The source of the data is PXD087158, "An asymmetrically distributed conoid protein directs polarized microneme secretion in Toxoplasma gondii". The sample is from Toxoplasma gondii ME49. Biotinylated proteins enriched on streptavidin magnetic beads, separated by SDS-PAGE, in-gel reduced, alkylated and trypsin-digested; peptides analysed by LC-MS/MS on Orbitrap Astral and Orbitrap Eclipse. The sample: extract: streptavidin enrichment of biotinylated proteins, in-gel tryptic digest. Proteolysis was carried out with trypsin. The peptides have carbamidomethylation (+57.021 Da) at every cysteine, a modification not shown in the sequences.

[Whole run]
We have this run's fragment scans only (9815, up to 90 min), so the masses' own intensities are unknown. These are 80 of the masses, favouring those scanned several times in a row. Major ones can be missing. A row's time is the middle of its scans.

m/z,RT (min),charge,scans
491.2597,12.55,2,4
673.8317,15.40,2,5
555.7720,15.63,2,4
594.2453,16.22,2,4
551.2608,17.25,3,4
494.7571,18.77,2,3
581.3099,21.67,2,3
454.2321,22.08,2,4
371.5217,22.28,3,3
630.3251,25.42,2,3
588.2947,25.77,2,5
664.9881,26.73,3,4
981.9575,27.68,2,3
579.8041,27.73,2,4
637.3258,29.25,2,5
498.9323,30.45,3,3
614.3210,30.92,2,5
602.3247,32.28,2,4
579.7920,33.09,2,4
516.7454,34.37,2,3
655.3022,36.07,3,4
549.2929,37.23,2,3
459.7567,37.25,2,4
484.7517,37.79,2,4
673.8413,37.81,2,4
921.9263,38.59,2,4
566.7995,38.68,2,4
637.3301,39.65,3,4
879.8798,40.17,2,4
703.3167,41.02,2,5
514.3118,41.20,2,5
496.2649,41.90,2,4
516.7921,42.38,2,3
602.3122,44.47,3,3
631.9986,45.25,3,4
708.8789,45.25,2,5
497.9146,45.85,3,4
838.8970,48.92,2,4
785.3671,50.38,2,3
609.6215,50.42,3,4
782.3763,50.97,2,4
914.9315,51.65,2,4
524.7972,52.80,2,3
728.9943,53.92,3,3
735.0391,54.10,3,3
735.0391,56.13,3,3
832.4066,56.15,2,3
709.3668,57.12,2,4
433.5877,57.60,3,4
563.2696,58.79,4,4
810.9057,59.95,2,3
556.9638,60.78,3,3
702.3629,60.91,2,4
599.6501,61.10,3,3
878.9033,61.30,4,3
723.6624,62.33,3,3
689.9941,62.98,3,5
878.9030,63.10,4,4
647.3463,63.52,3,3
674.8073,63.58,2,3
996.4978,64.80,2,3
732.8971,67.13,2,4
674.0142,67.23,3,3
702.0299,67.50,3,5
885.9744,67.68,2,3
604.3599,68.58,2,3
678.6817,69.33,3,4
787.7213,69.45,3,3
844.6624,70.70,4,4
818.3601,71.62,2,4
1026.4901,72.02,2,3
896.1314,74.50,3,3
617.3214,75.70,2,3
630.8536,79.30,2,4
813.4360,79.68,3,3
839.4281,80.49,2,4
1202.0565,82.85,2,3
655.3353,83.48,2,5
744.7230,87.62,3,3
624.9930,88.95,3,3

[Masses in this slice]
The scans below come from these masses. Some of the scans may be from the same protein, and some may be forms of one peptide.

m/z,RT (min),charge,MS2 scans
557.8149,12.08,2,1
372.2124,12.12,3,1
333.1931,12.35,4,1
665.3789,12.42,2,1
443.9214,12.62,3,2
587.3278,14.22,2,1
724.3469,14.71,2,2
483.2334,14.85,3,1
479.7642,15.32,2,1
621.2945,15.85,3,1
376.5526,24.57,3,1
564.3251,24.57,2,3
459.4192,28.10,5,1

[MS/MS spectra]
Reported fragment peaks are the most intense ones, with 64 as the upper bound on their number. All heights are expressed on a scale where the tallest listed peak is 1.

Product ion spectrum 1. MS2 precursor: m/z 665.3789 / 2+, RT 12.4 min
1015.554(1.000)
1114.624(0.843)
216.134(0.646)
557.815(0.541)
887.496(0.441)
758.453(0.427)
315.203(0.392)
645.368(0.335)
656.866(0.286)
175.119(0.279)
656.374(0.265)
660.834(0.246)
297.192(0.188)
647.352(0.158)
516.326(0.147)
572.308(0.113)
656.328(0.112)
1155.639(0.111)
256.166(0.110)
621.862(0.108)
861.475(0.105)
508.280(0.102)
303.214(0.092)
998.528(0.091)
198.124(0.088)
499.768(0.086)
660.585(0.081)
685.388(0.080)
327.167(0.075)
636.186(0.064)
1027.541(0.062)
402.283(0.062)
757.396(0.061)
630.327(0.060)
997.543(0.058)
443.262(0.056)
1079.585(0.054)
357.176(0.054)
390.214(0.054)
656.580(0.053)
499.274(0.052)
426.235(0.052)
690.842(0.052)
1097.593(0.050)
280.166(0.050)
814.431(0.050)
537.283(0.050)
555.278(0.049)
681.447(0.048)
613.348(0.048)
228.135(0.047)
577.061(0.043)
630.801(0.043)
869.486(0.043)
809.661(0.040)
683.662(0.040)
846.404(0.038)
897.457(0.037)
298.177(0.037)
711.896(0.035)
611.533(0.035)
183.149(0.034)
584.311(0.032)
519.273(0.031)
Marked peaks: 175.119: y1 +R | 303.214: y2 +K | 402.283: y3 +V | 516.326: y4 +N | 645.368: y5 +E | 758.453: y6 +I | 887.496: y7 +E | 1015.554: y8 +Q | 508.280: y8^2+ | 1114.624: y9 +V | 557.815: y9^2+ | 621.862: y10^2+ +K | 216.134: b2 +SK | 315.203: b3 +V | 443.262: b4 +Q | 572.308: b5 +E | 685.388: b6 +I | 814.431: b7 +E | 1027.541: b9 +NV | 1155.639: b10 +K | 869.486: y7-H2O | 997.543: y8-H2O | 998.528: y8-NH3 | 499.274: y8-H2O^2+ | 499.768: y8-NH3^2+ | 1097.593: y9-NH3 | 613.348: y10-NH3^2+ | 198.124: b2-H2O | 297.192: b3-H2O | 298.177: b3-NH3 | 426.235: b4-NH3 | 555.278: b5-NH3 | 656.374: precursor-H2O^2+ | 656.866: precursor-NH3^2+ | 228.135: internal VQ | 357.176: internal VQE
Rank 1: SKVQEIENVKR
Probability correct: 99%

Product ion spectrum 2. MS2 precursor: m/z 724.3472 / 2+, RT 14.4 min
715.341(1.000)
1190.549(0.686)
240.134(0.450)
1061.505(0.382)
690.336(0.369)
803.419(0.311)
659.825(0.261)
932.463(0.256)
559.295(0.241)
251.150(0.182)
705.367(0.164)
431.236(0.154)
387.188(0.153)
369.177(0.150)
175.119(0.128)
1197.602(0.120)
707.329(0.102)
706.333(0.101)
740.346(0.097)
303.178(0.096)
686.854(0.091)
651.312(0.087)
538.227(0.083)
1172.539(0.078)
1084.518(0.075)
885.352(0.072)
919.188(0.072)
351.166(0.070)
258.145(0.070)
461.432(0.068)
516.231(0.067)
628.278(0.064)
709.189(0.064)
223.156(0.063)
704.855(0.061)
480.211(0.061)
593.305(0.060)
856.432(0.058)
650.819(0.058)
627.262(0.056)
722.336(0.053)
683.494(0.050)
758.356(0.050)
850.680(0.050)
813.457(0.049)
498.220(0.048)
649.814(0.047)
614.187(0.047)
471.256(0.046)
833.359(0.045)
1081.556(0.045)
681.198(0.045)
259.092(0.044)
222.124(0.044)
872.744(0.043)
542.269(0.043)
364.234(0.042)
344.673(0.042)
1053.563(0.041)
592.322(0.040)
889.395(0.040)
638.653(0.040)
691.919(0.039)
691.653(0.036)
Marked peaks: 175.119: y1 +R | 303.178: y2 +Q | 431.236: y3 +Q | 559.295: y4 +Q | 690.336: y5 +M | 803.419: y6 +L | 932.463: y7 +E | 1061.505: y8 +E | 1190.549: y9 +E | 659.825: y10^2+ +K | 258.145: b2 +EK | 387.188: b3 +E | 516.231: b4 +E | 758.356: b6 +EL | 889.395: b7 +M | 542.269: y4-NH3 | 1172.539: y9-H2O | 650.819: y10-H2O^2+ | 651.312: y10-NH3^2+ | 240.134: b2-H2O | 369.177: b3-H2O | 498.220: b4-H2O | 627.262: b5-H2O | 740.346: b6-H2O | 715.341: precursor-H2O^2+ | 259.092: internal EE
Rank 1: EKEEELMQQQR
Probability correct: 99%

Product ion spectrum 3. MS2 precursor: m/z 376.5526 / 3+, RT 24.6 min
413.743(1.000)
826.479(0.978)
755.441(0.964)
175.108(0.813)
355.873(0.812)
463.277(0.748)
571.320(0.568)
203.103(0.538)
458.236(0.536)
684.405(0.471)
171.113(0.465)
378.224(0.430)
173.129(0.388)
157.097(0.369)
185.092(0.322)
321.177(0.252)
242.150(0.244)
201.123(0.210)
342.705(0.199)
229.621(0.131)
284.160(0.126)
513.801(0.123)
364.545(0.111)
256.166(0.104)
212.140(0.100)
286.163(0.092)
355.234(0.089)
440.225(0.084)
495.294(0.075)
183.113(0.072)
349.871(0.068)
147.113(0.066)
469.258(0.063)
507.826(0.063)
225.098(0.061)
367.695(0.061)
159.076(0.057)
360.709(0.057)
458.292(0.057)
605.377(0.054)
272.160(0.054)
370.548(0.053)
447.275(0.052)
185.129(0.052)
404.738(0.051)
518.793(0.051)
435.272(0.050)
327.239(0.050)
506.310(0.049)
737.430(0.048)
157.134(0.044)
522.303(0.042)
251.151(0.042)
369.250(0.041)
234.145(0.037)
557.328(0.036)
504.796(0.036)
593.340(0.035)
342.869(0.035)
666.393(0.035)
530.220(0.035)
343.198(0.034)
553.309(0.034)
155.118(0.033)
Marked peaks: 147.113: y1 +K | 234.145: y2 +S | 321.177: y3 +S | 458.236: y4 +H | 229.621: y4^2+ | 571.320: y5 +I | 286.163: y5^2+ | 684.405: y6 +L | 342.705: y6^2+ | 755.441: y7 +A | 378.224: y7^2+ | 826.479: y8 +A | 413.743: y8^2+ | 463.277: y9^2+ +V | 513.801: y10^2+ +T | 342.869: y10^3+ | 203.103: b2 +TT | 557.328: b6 | 440.225: y4-H2O | 553.309: y5-H2O | 666.393: y6-H2O | 737.430: y7-H2O | 404.738: y8-H2O^2+ | 504.796: y10-H2O^2+ | 185.092: b2-H2O | 284.160: b3-H2O | 175.108: a2 | 370.548: precursor-H2O^3+ | 157.134: internal AL-CO | 171.113: internal VA | 173.129: internal TV-CO | 183.113: internal TV-H2O | 185.129: internal AL | 201.123: internal TV | 225.098: internal HS | 242.150: internal VAA | 251.151: internal IH | 256.166: internal AAL | 272.160: internal TVA | 343.198: internal TVAA | 355.234: internal VAAL | 369.250: internal AALI | 435.272: internal ALIH
Rank 1: TTVAALIHSSK
Probability correct: 99%

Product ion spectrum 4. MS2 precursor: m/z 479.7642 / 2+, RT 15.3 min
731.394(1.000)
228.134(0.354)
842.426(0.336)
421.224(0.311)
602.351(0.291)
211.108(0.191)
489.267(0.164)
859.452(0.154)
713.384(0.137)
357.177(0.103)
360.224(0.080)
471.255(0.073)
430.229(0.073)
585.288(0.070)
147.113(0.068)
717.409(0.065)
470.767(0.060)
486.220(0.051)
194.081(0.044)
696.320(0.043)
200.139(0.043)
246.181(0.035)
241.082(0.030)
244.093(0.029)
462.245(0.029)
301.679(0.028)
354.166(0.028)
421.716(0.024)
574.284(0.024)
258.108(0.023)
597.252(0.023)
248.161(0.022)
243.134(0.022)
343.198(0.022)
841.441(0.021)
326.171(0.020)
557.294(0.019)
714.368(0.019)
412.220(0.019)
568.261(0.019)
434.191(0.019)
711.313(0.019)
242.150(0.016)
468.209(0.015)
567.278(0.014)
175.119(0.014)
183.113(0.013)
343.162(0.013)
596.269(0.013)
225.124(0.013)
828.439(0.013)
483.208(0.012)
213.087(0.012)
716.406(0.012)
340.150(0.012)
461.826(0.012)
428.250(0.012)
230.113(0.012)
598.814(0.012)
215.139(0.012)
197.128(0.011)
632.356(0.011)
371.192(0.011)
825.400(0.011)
Marked peaks: 147.113: y1 +K | 246.181: y2 +V | 360.224: y3 +N | 489.267: y4 +E | 602.351: y5 +I | 301.679: y5^2+ | 731.394: y6 +E | 859.452: y7 +Q | 430.229: y7^2+ | 228.134: b2 +VQ | 357.177: b3 +E | 343.198: y3-NH3 | 713.384: y6-H2O | 714.368: y6-NH3 | 841.441: y7-H2O | 842.426: y7-NH3 | 421.224: y7-H2O^2+ | 421.716: y7-NH3^2+ | 211.108: b2-NH3 | 340.150: b3-NH3 | 696.320: b6-NH3 | 200.139: a2 | 471.255: precursor-NH3^2+ | 215.139: internal EI-CO | 225.124: internal EI-H2O | 230.113: internal QE-CO | 243.134: internal EI | 244.093: internal EN | 258.108: internal QE | 343.162: internal ENV | 371.192: internal QEI | 486.220: internal EIEN
Rank 1: VQEIENVK
Probability correct: 99%

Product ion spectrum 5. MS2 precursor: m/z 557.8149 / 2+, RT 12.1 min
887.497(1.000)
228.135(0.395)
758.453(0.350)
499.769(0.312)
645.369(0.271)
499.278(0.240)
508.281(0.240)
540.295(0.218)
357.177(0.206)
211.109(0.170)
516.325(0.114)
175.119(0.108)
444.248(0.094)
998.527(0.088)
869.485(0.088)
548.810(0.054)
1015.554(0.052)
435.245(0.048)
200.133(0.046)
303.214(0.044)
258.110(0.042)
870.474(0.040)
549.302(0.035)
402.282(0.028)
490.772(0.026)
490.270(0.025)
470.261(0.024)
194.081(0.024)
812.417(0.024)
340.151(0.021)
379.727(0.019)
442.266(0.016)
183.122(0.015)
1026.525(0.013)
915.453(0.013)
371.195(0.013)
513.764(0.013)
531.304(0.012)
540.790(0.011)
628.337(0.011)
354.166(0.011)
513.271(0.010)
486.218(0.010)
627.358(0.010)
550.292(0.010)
Against scan 4, the neutral mass is about 156.10 Da heavier. Recurring here: that scan's b2 and b3. Moved by the same mass: scan 4's y1 to 303.214 (y2 here), y2 to 402.282 (y3 here), y3 to 516.325 (y4 here), y4 to 645.369 (y5 here), y5 to 758.453 (y6 here).
Marked peaks: 175.119: y1 +R | 303.214: y2 +K | 402.282: y3 +V | 516.325: y4 +N | 645.369: y5 +E | 758.453: y6 +I | 379.727: y6^2+ | 887.497: y7 +E | 444.248: y7^2+ | 1015.554: y8 +Q | 508.281: y8^2+ | 228.135: b2 +VQ | 357.177: b3 +E | 470.261: b4 +I | 812.417: b7 +ENV | 627.358: y5-H2O | 628.337: y5-NH3 | 869.485: y7-H2O | 870.474: y7-NH3 | 435.245: y7-H2O^2+ | 998.527: y8-NH3 | 499.278: y8-H2O^2+ | 499.769: y8-NH3^2+ | 211.109: b2-NH3 | 340.151: b3-NH3 | 442.266: a4 | 548.810: precursor-H2O^2+ | 549.302: precursor-NH3^2+ | 258.110: internal QE | 371.195: internal QEI | 486.218: internal EIEN
Rank 1: VQEIENVKR
Probability correct: 99%

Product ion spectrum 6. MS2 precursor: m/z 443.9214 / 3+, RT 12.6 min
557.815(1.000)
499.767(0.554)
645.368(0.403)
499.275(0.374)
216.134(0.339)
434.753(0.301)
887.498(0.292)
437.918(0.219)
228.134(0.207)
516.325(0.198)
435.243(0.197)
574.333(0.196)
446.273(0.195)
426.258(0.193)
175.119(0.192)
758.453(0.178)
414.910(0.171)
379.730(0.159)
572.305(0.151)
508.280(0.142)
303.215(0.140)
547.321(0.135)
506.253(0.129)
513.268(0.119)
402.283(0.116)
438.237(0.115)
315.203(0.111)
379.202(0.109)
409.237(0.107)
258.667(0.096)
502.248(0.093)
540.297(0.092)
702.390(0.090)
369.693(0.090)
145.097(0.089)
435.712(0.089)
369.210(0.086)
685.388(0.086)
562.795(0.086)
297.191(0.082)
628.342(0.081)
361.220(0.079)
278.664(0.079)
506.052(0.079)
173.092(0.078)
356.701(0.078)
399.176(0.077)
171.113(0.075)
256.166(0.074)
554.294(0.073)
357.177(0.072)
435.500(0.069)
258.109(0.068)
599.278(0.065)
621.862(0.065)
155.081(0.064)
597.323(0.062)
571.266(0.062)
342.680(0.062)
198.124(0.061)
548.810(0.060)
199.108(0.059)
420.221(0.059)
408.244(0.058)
The same neutral mass as scan 1, at another charge and at about the same time. Shared peaks include scan 1's y3, y4, y5, y6, y7, y8^2+, y9^2+ and y10^2+.
Marked peaks: 175.119: y1 +R | 303.215: y2 +K | 402.283: y3 +V | 516.325: y4 +N | 258.667: y4^2+ | 645.368: y5 +E | 758.453: y6 +I | 379.730: y6^2+ | 887.498: y7 +E | 508.280: y8^2+ +Q | 557.815: y9^2+ +V | 621.862: y10^2+ +K | 414.910: y10^3+ | 216.134: b2 +SK | 315.203: b3 +V | 572.305: b5 +QE | 685.388: b6 +I | 628.342: y5-NH3 | 435.243: y7-H2O^2+ | 499.275: y8-H2O^2+ | 499.767: y8-NH3^2+ | 548.810: y9-H2O^2+ | 198.124: b2-H2O | 199.108: b2-NH3 | 297.191: b3-H2O | 554.294: b5-H2O | 437.918: precursor-H2O^3+ | 228.134: internal VQ | 258.109: internal QE | 357.177: internal VQE
Rank 1: SKVQEIENVKR
Probability correct: 99%

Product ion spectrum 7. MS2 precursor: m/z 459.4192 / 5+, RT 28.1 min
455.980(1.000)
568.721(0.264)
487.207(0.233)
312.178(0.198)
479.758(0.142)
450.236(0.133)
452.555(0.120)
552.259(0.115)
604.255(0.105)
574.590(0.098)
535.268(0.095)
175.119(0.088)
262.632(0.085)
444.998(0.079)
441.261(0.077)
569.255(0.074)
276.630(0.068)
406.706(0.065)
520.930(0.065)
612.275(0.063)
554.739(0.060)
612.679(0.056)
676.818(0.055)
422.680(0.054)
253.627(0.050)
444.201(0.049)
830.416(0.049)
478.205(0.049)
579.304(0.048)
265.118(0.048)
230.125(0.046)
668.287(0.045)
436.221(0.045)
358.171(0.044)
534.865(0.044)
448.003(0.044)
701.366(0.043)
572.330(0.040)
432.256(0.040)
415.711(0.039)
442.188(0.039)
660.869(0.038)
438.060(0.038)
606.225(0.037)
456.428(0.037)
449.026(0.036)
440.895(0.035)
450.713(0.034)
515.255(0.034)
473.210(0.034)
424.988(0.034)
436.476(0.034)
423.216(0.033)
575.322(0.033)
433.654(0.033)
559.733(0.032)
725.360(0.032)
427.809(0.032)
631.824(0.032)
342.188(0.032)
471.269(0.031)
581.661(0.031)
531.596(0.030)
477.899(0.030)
Marked peaks: 175.119: y1 +R | 312.178: y2 +H | 230.125: y3^2+ +F | 572.330: y4 +L | 701.366: y5 +E | 830.416: y6 +E | 415.711: y6^2+ | 479.758: y7^2+ +K | 579.304: y9^2+ +AQ | 440.895: y10^3+ +Y | 725.360: y11^2+ +E | 552.259: b4 | 276.630: b4^2+ | 422.680: b6^2+ +YE | 487.207: b7^2+ +E | 604.255: b9^2+ +YA | 668.287: b10^2+ +Q | 574.590: b13^3+ +KEE | 612.275: b14^3+ +L | 342.188: y5-H2O^2+ | 406.706: y6-H2O^2+ | 535.268: y8-NH3^2+ | 478.205: b7-H2O^2+ | 559.733: b8-H2O^2+
Rank 1: EREHYEEYAQKEELFHR
Probability correct: 99%

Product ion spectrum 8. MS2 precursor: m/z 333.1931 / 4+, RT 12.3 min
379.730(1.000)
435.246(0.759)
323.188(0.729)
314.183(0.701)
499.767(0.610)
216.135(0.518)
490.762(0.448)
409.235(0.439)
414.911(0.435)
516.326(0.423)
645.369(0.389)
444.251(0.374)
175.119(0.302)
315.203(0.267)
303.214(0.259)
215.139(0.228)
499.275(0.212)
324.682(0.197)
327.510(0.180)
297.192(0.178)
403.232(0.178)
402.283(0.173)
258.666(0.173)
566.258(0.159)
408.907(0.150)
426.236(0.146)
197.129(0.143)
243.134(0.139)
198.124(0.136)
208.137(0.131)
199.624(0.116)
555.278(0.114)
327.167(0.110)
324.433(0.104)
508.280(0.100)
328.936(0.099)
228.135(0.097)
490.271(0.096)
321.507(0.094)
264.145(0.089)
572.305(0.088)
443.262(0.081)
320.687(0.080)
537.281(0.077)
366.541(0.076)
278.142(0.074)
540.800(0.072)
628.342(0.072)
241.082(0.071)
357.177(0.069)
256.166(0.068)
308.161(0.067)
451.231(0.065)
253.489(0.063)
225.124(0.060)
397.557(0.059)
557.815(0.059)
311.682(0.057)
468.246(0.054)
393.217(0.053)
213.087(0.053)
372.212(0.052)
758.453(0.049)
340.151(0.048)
The same neutral mass as scan 1, at another charge and at about the same time. Recurring here: that scan's y1, y2, y3, y4, y5, y6, y8^2+ and y9^2+.
Marked peaks: 175.119: y1 +R | 303.214: y2 +K | 402.283: y3 +V | 516.326: y4 +N | 258.666: y4^2+ | 645.369: y5 +E | 323.188: y5^2+ | 758.453: y6 +I | 379.730: y6^2+ | 253.489: y6^3+ | 444.251: y7^2+ +E | 508.280: y8^2+ +Q | 557.815: y9^2+ +V | 372.212: y9^3+ | 414.911: y10^3+ +K | 216.135: b2 +SK | 315.203: b3 +V | 443.262: b4 +Q | 572.305: b5 +E | 628.342: y5-NH3 | 314.183: y5-H2O^2+ | 435.246: y7-H2O^2+ | 499.275: y8-H2O^2+ | 499.767: y8-NH3^2+ | 198.124: b2-H2O | 297.192: b3-H2O | 426.236: b4-NH3 | 555.278: b5-NH3 | 278.142: b5-NH3^2+ | 328.936: precursor-NH3^4+ | 215.139: internal EI-CO | 225.124: internal EI-H2O | 228.135: internal VQ | 243.134: internal EI | 357.177: internal VQE
Rank 1: SKVQEIENVKR
Probability correct: 99%

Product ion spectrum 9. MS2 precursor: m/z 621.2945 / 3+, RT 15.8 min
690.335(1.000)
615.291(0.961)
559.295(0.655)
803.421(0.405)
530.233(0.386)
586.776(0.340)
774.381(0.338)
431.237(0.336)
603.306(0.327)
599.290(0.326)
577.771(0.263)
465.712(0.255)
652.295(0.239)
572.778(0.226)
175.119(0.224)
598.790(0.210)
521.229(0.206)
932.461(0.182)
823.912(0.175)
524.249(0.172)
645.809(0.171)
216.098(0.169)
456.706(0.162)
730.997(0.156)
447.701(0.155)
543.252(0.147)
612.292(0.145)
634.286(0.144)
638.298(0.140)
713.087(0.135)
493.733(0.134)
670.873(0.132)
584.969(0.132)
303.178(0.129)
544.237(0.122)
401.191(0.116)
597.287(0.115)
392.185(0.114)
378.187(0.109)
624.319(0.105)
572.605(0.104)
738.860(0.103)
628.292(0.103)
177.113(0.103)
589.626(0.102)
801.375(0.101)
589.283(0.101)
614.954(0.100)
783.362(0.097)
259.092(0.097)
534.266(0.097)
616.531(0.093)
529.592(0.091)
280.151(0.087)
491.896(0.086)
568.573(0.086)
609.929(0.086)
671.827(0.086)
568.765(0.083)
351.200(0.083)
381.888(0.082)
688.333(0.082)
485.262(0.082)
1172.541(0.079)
Compared with scan 2, this peptide measures about 414.18 Da heavier. Shared peaks include scan 2's y1, y2, y3, y4, y5, y6 and y7. Shifted by that mass: that scan's b3 to 801.375 (b6 here), b6 to 1172.541 (b9 here).
Marked peaks: 175.119: y1 +R | 303.178: y2 +Q | 431.237: y3 +Q | 559.295: y4 +Q | 280.151: y4^2+ | 690.335: y5 +M | 803.421: y6 +L | 932.461: y7 +E | 259.092: b2 +EE | 544.237: b4 +RE | 801.375: b6 +KE | 401.191: b6^2+ | 465.712: b7^2+ +E | 530.233: b8^2+ +E | 1172.541: b9 +L | 586.776: b9^2+ | 652.295: b10^2+ +M | 783.362: b6-H2O | 392.185: b6-H2O^2+ | 456.706: b7-H2O^2+ | 521.229: b8-H2O^2+ | 577.771: b9-H2O^2+ | 615.291: precursor-H2O^3+
Rank 1: EEREKEEELMQQQR
Probability correct: 99%

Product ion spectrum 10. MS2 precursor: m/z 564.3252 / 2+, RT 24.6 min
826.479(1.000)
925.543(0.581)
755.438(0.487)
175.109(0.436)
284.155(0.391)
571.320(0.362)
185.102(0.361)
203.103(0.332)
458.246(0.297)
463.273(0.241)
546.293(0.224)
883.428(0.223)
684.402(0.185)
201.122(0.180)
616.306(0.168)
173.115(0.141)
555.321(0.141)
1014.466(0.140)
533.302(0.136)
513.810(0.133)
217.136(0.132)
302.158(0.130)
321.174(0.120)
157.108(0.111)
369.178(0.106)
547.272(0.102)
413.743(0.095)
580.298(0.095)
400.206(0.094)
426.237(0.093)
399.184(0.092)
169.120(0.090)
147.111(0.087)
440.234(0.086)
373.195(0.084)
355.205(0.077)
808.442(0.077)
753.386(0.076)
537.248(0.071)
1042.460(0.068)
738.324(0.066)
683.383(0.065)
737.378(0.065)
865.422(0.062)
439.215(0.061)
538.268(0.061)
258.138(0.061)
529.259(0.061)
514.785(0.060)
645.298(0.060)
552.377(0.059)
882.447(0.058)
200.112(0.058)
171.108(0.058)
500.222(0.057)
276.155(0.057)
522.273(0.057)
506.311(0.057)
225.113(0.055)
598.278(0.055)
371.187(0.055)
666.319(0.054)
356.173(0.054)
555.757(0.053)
The same neutral mass as scan 3, in a different charge state and at about the same time. The peaks in common include scan 3's y3, y5, y6, y7, y8, y8^2+, y9^2+ and y10^2+.
Marked peaks: 147.111: y1 +K | 321.174: y3 +SS | 571.320: y5 +IH | 684.402: y6 +L | 755.438: y7 +A | 826.479: y8 +A | 413.743: y8^2+ | 925.543: y9 +V | 463.273: y9^2+ | 513.810: y10^2+ +T | 203.103: b2 +TT | 440.234: y4-H2O | 284.155: b3-H2O | 426.237: b5-H2O | 175.109: a2 | 555.321: precursor-H2O^2+ | 201.122: internal TV
Rank 1: TTVAALIHSSK
Probability correct: 99%

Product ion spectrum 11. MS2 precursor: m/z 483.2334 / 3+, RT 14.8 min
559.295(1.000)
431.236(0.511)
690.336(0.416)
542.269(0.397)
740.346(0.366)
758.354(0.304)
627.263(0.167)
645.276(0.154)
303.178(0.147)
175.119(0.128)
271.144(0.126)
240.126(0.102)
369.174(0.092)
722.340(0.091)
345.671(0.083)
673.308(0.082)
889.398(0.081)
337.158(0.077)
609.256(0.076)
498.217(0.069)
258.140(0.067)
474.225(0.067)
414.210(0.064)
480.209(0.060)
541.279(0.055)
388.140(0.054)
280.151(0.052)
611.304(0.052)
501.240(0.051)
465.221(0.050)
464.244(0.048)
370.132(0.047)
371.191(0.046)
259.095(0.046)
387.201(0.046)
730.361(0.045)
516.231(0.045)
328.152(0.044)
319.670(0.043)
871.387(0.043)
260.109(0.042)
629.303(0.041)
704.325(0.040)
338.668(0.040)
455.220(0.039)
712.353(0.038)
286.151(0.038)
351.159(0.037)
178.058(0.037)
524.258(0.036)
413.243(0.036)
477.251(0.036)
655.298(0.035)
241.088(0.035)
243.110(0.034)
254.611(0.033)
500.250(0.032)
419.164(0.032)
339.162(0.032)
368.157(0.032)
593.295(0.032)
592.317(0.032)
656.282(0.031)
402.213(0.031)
The same neutral mass as scan 2, at another charge and at about the same time. Recurring here: that scan's b4, b6, b7, y1, y2, y3, y4 and y5.
Marked peaks: 175.119: y1 +R | 303.178: y2 +Q | 431.236: y3 +Q | 559.295: y4 +Q | 280.151: y4^2+ | 690.336: y5 +M | 345.671: y5^2+ | 402.213: y6^2+ +L | 516.231: b4 | 645.276: b5 +E | 758.354: b6 +L | 889.398: b7 +M | 286.151: y2-NH3 | 414.210: y3-NH3 | 542.269: y4-NH3 | 673.308: y5-NH3 | 337.158: y5-NH3^2+ | 369.174: b3-H2O | 498.217: b4-H2O | 627.263: b5-H2O | 740.346: b6-H2O | 871.387: b7-H2O | 730.361: a6 | 260.109: internal MQ
Rank 1: EKEEELMQQQR
Probability correct: 99%

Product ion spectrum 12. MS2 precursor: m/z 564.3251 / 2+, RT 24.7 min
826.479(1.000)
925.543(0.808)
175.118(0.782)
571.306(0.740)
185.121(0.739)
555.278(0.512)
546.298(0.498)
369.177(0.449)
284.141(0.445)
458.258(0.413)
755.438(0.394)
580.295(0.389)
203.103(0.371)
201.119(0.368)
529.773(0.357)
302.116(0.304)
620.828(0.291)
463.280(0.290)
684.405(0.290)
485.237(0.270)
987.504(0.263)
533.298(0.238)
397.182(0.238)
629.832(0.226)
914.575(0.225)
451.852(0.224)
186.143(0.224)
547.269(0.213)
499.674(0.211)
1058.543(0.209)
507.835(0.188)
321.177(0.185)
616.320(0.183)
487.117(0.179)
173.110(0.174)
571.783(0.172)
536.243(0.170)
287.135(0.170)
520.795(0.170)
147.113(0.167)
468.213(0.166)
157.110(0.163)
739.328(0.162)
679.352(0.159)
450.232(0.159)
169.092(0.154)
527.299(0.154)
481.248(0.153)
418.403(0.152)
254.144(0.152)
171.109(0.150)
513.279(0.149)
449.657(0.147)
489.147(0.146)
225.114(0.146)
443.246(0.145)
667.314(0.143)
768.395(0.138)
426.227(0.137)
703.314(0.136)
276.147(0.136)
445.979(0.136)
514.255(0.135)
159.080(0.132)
Same precursor as scan 10 and at about the same time. The peaks in common include that scan's b2, y1, y3, y6, y7, y8, y9 and y9^2+.
Marked peaks: 147.113: y1 +K | 321.177: y3 +SS | 684.405: y6 +LIH | 755.438: y7 +A | 826.479: y8 +A | 925.543: y9 +V | 463.280: y9^2+ | 203.103: b2 +TT
Rank 1: TTVAALIHSSK
Probability correct: 99%

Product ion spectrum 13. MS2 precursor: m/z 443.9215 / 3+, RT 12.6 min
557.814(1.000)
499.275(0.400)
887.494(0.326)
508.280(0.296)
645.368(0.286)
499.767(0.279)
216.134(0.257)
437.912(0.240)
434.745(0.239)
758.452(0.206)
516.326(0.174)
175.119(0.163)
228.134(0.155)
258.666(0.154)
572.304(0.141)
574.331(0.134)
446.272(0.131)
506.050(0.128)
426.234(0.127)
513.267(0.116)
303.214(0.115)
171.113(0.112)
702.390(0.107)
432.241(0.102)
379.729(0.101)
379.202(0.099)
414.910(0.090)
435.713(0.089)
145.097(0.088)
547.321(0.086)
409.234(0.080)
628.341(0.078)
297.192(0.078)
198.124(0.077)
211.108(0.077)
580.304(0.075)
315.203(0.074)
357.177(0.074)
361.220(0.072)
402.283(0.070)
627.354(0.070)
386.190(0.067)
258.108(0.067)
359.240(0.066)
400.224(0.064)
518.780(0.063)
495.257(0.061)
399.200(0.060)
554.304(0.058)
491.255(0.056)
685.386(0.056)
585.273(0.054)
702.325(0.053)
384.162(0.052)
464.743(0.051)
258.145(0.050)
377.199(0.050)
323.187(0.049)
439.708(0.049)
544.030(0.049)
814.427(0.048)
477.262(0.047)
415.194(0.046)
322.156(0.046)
Same precursor as scan 6 and at about the same time. Shared peaks include that scan's y4^2+, y5, y6, y6^2+, y7, y8^2+, y9^2+ and y10^3+.
Marked peaks: 175.119: y1 +R | 303.214: y2 +K | 402.283: y3 +V | 516.326: y4 +N | 258.666: y4^2+ | 645.368: y5 +E | 323.187: y5^2+ | 758.452: y6 +I | 379.729: y6^2+ | 887.494: y7 +E | 508.280: y8^2+ +Q | 557.814: y9^2+ +V | 414.910: y10^3+ +K | 216.134: b2 +SK | 315.203: b3 +V | 572.304: b5 +QE | 685.386: b6 +I | 814.427: b7 +E | 464.743: b8^2+ +N | 627.354: y5-H2O | 628.341: y5-NH3 | 499.275: y8-H2O^2+ | 499.767: y8-NH3^2+ | 198.124: b2-H2O | 297.192: b3-H2O | 426.234: b4-NH3 | 228.134: internal VQ | 258.108: internal QE | 357.177: internal VQE
Rank 1: SKVQEIENVKR
Probability correct: 99%

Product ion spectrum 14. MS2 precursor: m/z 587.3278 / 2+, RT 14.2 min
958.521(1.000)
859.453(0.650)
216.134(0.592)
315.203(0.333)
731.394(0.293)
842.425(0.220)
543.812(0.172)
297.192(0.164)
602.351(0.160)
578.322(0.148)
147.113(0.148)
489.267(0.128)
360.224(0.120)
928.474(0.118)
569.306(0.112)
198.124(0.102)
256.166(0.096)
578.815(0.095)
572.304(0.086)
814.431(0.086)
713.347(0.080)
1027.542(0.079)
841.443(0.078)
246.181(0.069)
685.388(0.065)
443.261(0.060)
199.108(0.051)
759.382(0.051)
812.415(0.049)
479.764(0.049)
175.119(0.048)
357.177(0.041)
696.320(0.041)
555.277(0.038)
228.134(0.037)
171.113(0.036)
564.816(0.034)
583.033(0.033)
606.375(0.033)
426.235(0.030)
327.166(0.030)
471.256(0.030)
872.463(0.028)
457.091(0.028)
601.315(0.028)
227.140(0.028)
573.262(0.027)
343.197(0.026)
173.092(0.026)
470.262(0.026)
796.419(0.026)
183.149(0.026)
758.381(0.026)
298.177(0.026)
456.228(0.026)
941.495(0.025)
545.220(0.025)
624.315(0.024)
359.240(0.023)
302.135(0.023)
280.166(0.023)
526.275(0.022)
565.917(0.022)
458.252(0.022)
Relative to scan 6, this peptide measures about 156.10 Da lighter. The peaks in common include scan 6's b2, b3, b5 and b6. Moved by the same mass: scan 6's y2 to 147.113 (y1 here), y3 to 246.181 (y2 here), y4 to 360.224 (y3 here), y5 to 489.267 (y4 here), y6 to 602.351 (y5 here).
Marked peaks: 147.113: y1 +K | 246.181: y2 +V | 360.224: y3 +N | 489.267: y4 +E | 602.351: y5 +I | 731.394: y6 +E | 859.453: y7 +Q | 958.521: y8 +V | 479.764: y8^2+ | 543.812: y9^2+ +K | 216.134: b2 +SK | 315.203: b3 +V | 443.261: b4 +Q | 572.304: b5 +E | 685.388: b6 +I | 343.197: b6^2+ | 814.431: b7 +E | 928.474: b8 +N | 1027.542: b9 +V | 471.256: y4-H2O | 841.443: y7-H2O | 842.425: y7-NH3 | 941.495: y8-NH3 | 198.124: b2-H2O | 199.108: b2-NH3 | 297.192: b3-H2O | 298.177: b3-NH3 | 426.235: b4-NH3 | 555.277: b5-NH3 | 796.419: b7-H2O | 456.228: b8-NH3^2+ | 578.322: precursor-H2O^2+ | 578.815: precursor-NH3^2+ | 228.134: internal VQ | 357.177: internal VQE | 470.262: internal VQEI
Rank 1: SKVQEIENVK
Probability correct: 99%

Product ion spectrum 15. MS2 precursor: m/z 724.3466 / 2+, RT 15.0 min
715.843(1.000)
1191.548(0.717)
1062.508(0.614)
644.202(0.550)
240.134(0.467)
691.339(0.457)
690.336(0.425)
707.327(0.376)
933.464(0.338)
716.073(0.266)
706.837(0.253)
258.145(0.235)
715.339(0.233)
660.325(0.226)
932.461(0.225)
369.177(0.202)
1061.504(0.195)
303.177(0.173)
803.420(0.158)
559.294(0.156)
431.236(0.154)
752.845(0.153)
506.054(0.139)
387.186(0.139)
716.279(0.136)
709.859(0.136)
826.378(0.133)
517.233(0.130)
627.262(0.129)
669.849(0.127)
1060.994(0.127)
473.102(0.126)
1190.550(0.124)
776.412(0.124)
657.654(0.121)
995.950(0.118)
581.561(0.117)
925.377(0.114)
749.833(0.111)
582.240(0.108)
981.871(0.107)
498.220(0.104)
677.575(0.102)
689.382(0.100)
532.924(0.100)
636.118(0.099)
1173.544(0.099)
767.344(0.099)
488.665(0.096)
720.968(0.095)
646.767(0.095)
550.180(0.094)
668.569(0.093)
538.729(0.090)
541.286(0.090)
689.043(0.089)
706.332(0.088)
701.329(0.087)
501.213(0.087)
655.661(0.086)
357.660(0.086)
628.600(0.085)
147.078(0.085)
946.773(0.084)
The same neutral mass as scan 11, at another charge and at about the same time. Shared peaks include that scan's y2, y3, y4 and y5.
Marked peaks: 303.177: y2 +QR | 431.236: y3 +Q | 559.294: y4 +Q | 690.336: y5 +M | 803.420: y6 +L | 932.461: y7 +E | 1061.504: y8 +E | 1190.550: y9 +E | 258.145: b2 +EK | 387.186: b3 +E | 541.286: y4-H2O | 240.134: b2-H2O | 369.177: b3-H2O | 498.220: b4-H2O | 627.262: b5-H2O | 715.339: precursor-H2O^2+
Rank 1: EKEEELMQQQR
Probability correct: 99%

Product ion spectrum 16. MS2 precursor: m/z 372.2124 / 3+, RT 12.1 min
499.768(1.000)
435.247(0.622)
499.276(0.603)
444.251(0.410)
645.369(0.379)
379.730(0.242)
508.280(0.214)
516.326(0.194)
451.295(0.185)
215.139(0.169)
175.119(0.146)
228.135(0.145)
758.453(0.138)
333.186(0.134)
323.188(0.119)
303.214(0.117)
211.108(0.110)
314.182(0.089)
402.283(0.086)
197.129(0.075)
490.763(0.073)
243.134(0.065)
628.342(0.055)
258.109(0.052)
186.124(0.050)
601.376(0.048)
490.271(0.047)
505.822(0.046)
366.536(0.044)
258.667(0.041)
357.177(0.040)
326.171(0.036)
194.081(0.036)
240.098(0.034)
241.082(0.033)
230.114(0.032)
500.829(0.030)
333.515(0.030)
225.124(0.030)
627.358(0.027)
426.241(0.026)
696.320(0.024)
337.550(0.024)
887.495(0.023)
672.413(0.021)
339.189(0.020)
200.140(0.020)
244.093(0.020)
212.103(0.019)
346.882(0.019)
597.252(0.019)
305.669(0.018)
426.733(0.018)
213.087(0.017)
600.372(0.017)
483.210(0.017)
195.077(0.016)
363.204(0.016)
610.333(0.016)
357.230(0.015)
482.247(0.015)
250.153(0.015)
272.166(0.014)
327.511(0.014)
Same neutral mass as scan 5, at another charge and at about the same time. Shared peaks include that scan's y3, y4, y5, y6, y6^2+, y7, y7^2+ and y8^2+.
Marked peaks: 175.119: y1 +R | 303.214: y2 +K | 402.283: y3 +V | 516.326: y4 +N | 258.667: y4^2+ | 645.369: y5 +E | 323.188: y5^2+ | 758.453: y6 +I | 379.730: y6^2+ | 887.495: y7 +E | 444.251: y7^2+ | 508.280: y8^2+ +Q | 339.189: y8^3+ | 228.135: b2 +VQ | 357.177: b3 +E | 250.153: y4-NH3^2+ | 627.358: y5-H2O | 628.342: y5-NH3 | 314.182: y5-H2O^2+ | 435.247: y7-H2O^2+ | 499.276: y8-H2O^2+ | 499.768: y8-NH3^2+ | 211.108: b2-NH3 | 696.320: b6-NH3 | 200.140: a2 | 366.536: precursor-NH3^3+ | 215.139: internal EI-CO | 225.124: internal EI-H2O | 230.114: internal QE-CO | 240.098: internal QE-H2O | 243.134: internal EI | 244.093: internal EN | 258.109: internal QE
Rank 1: VQEIENVKR
Probability correct: 99%

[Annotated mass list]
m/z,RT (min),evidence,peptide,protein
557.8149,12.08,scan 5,VQEIENVKR,Splicing factor Cactin (S8GPP8)
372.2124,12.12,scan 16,VQEIENVKR,Splicing factor Cactin (S8GPP8)
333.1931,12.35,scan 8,SKVQEIENVKR,Splicing factor Cactin (S8GPP8)
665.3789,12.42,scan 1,SKVQEIENVKR,Splicing factor Cactin (S8GPP8)
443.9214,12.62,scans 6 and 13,SKVQEIENVKR,Splicing factor Cactin (S8GPP8)
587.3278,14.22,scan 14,SKVQEIENVK,Splicing factor Cactin (S8GPP8)
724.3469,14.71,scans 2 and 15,EKEEELMQQQR,Splicing factor Cactin (S8GPP8)
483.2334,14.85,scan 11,EKEEELMQQQR,Splicing factor Cactin (S8GPP8)
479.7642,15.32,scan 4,VQEIENVK,Splicing factor Cactin (S8GPP8)
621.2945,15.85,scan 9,EEREKEEELMQQQR,Splicing factor Cactin (S8GPP8)
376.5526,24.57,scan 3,TTVAALIHSSK,Splicing factor Cactin (S8GPP8)
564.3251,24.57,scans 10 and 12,TTVAALIHSSK,Splicing factor Cactin (S8GPP8)
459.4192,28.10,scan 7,EREHYEEYAQKEELFHR,Splicing factor Cactin (S8GPP8)

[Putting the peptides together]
- Scans 1, 2, 3, 4, 5, 6, 7, 8, 9, 10, 11, 12, 13, 14, 15 and 16: 8 peptides of Splicing factor Cactin (TGME49_244380, S8GPP8). These scans cover residues 99-120, 123-136 and 144-160 of its 688 residues.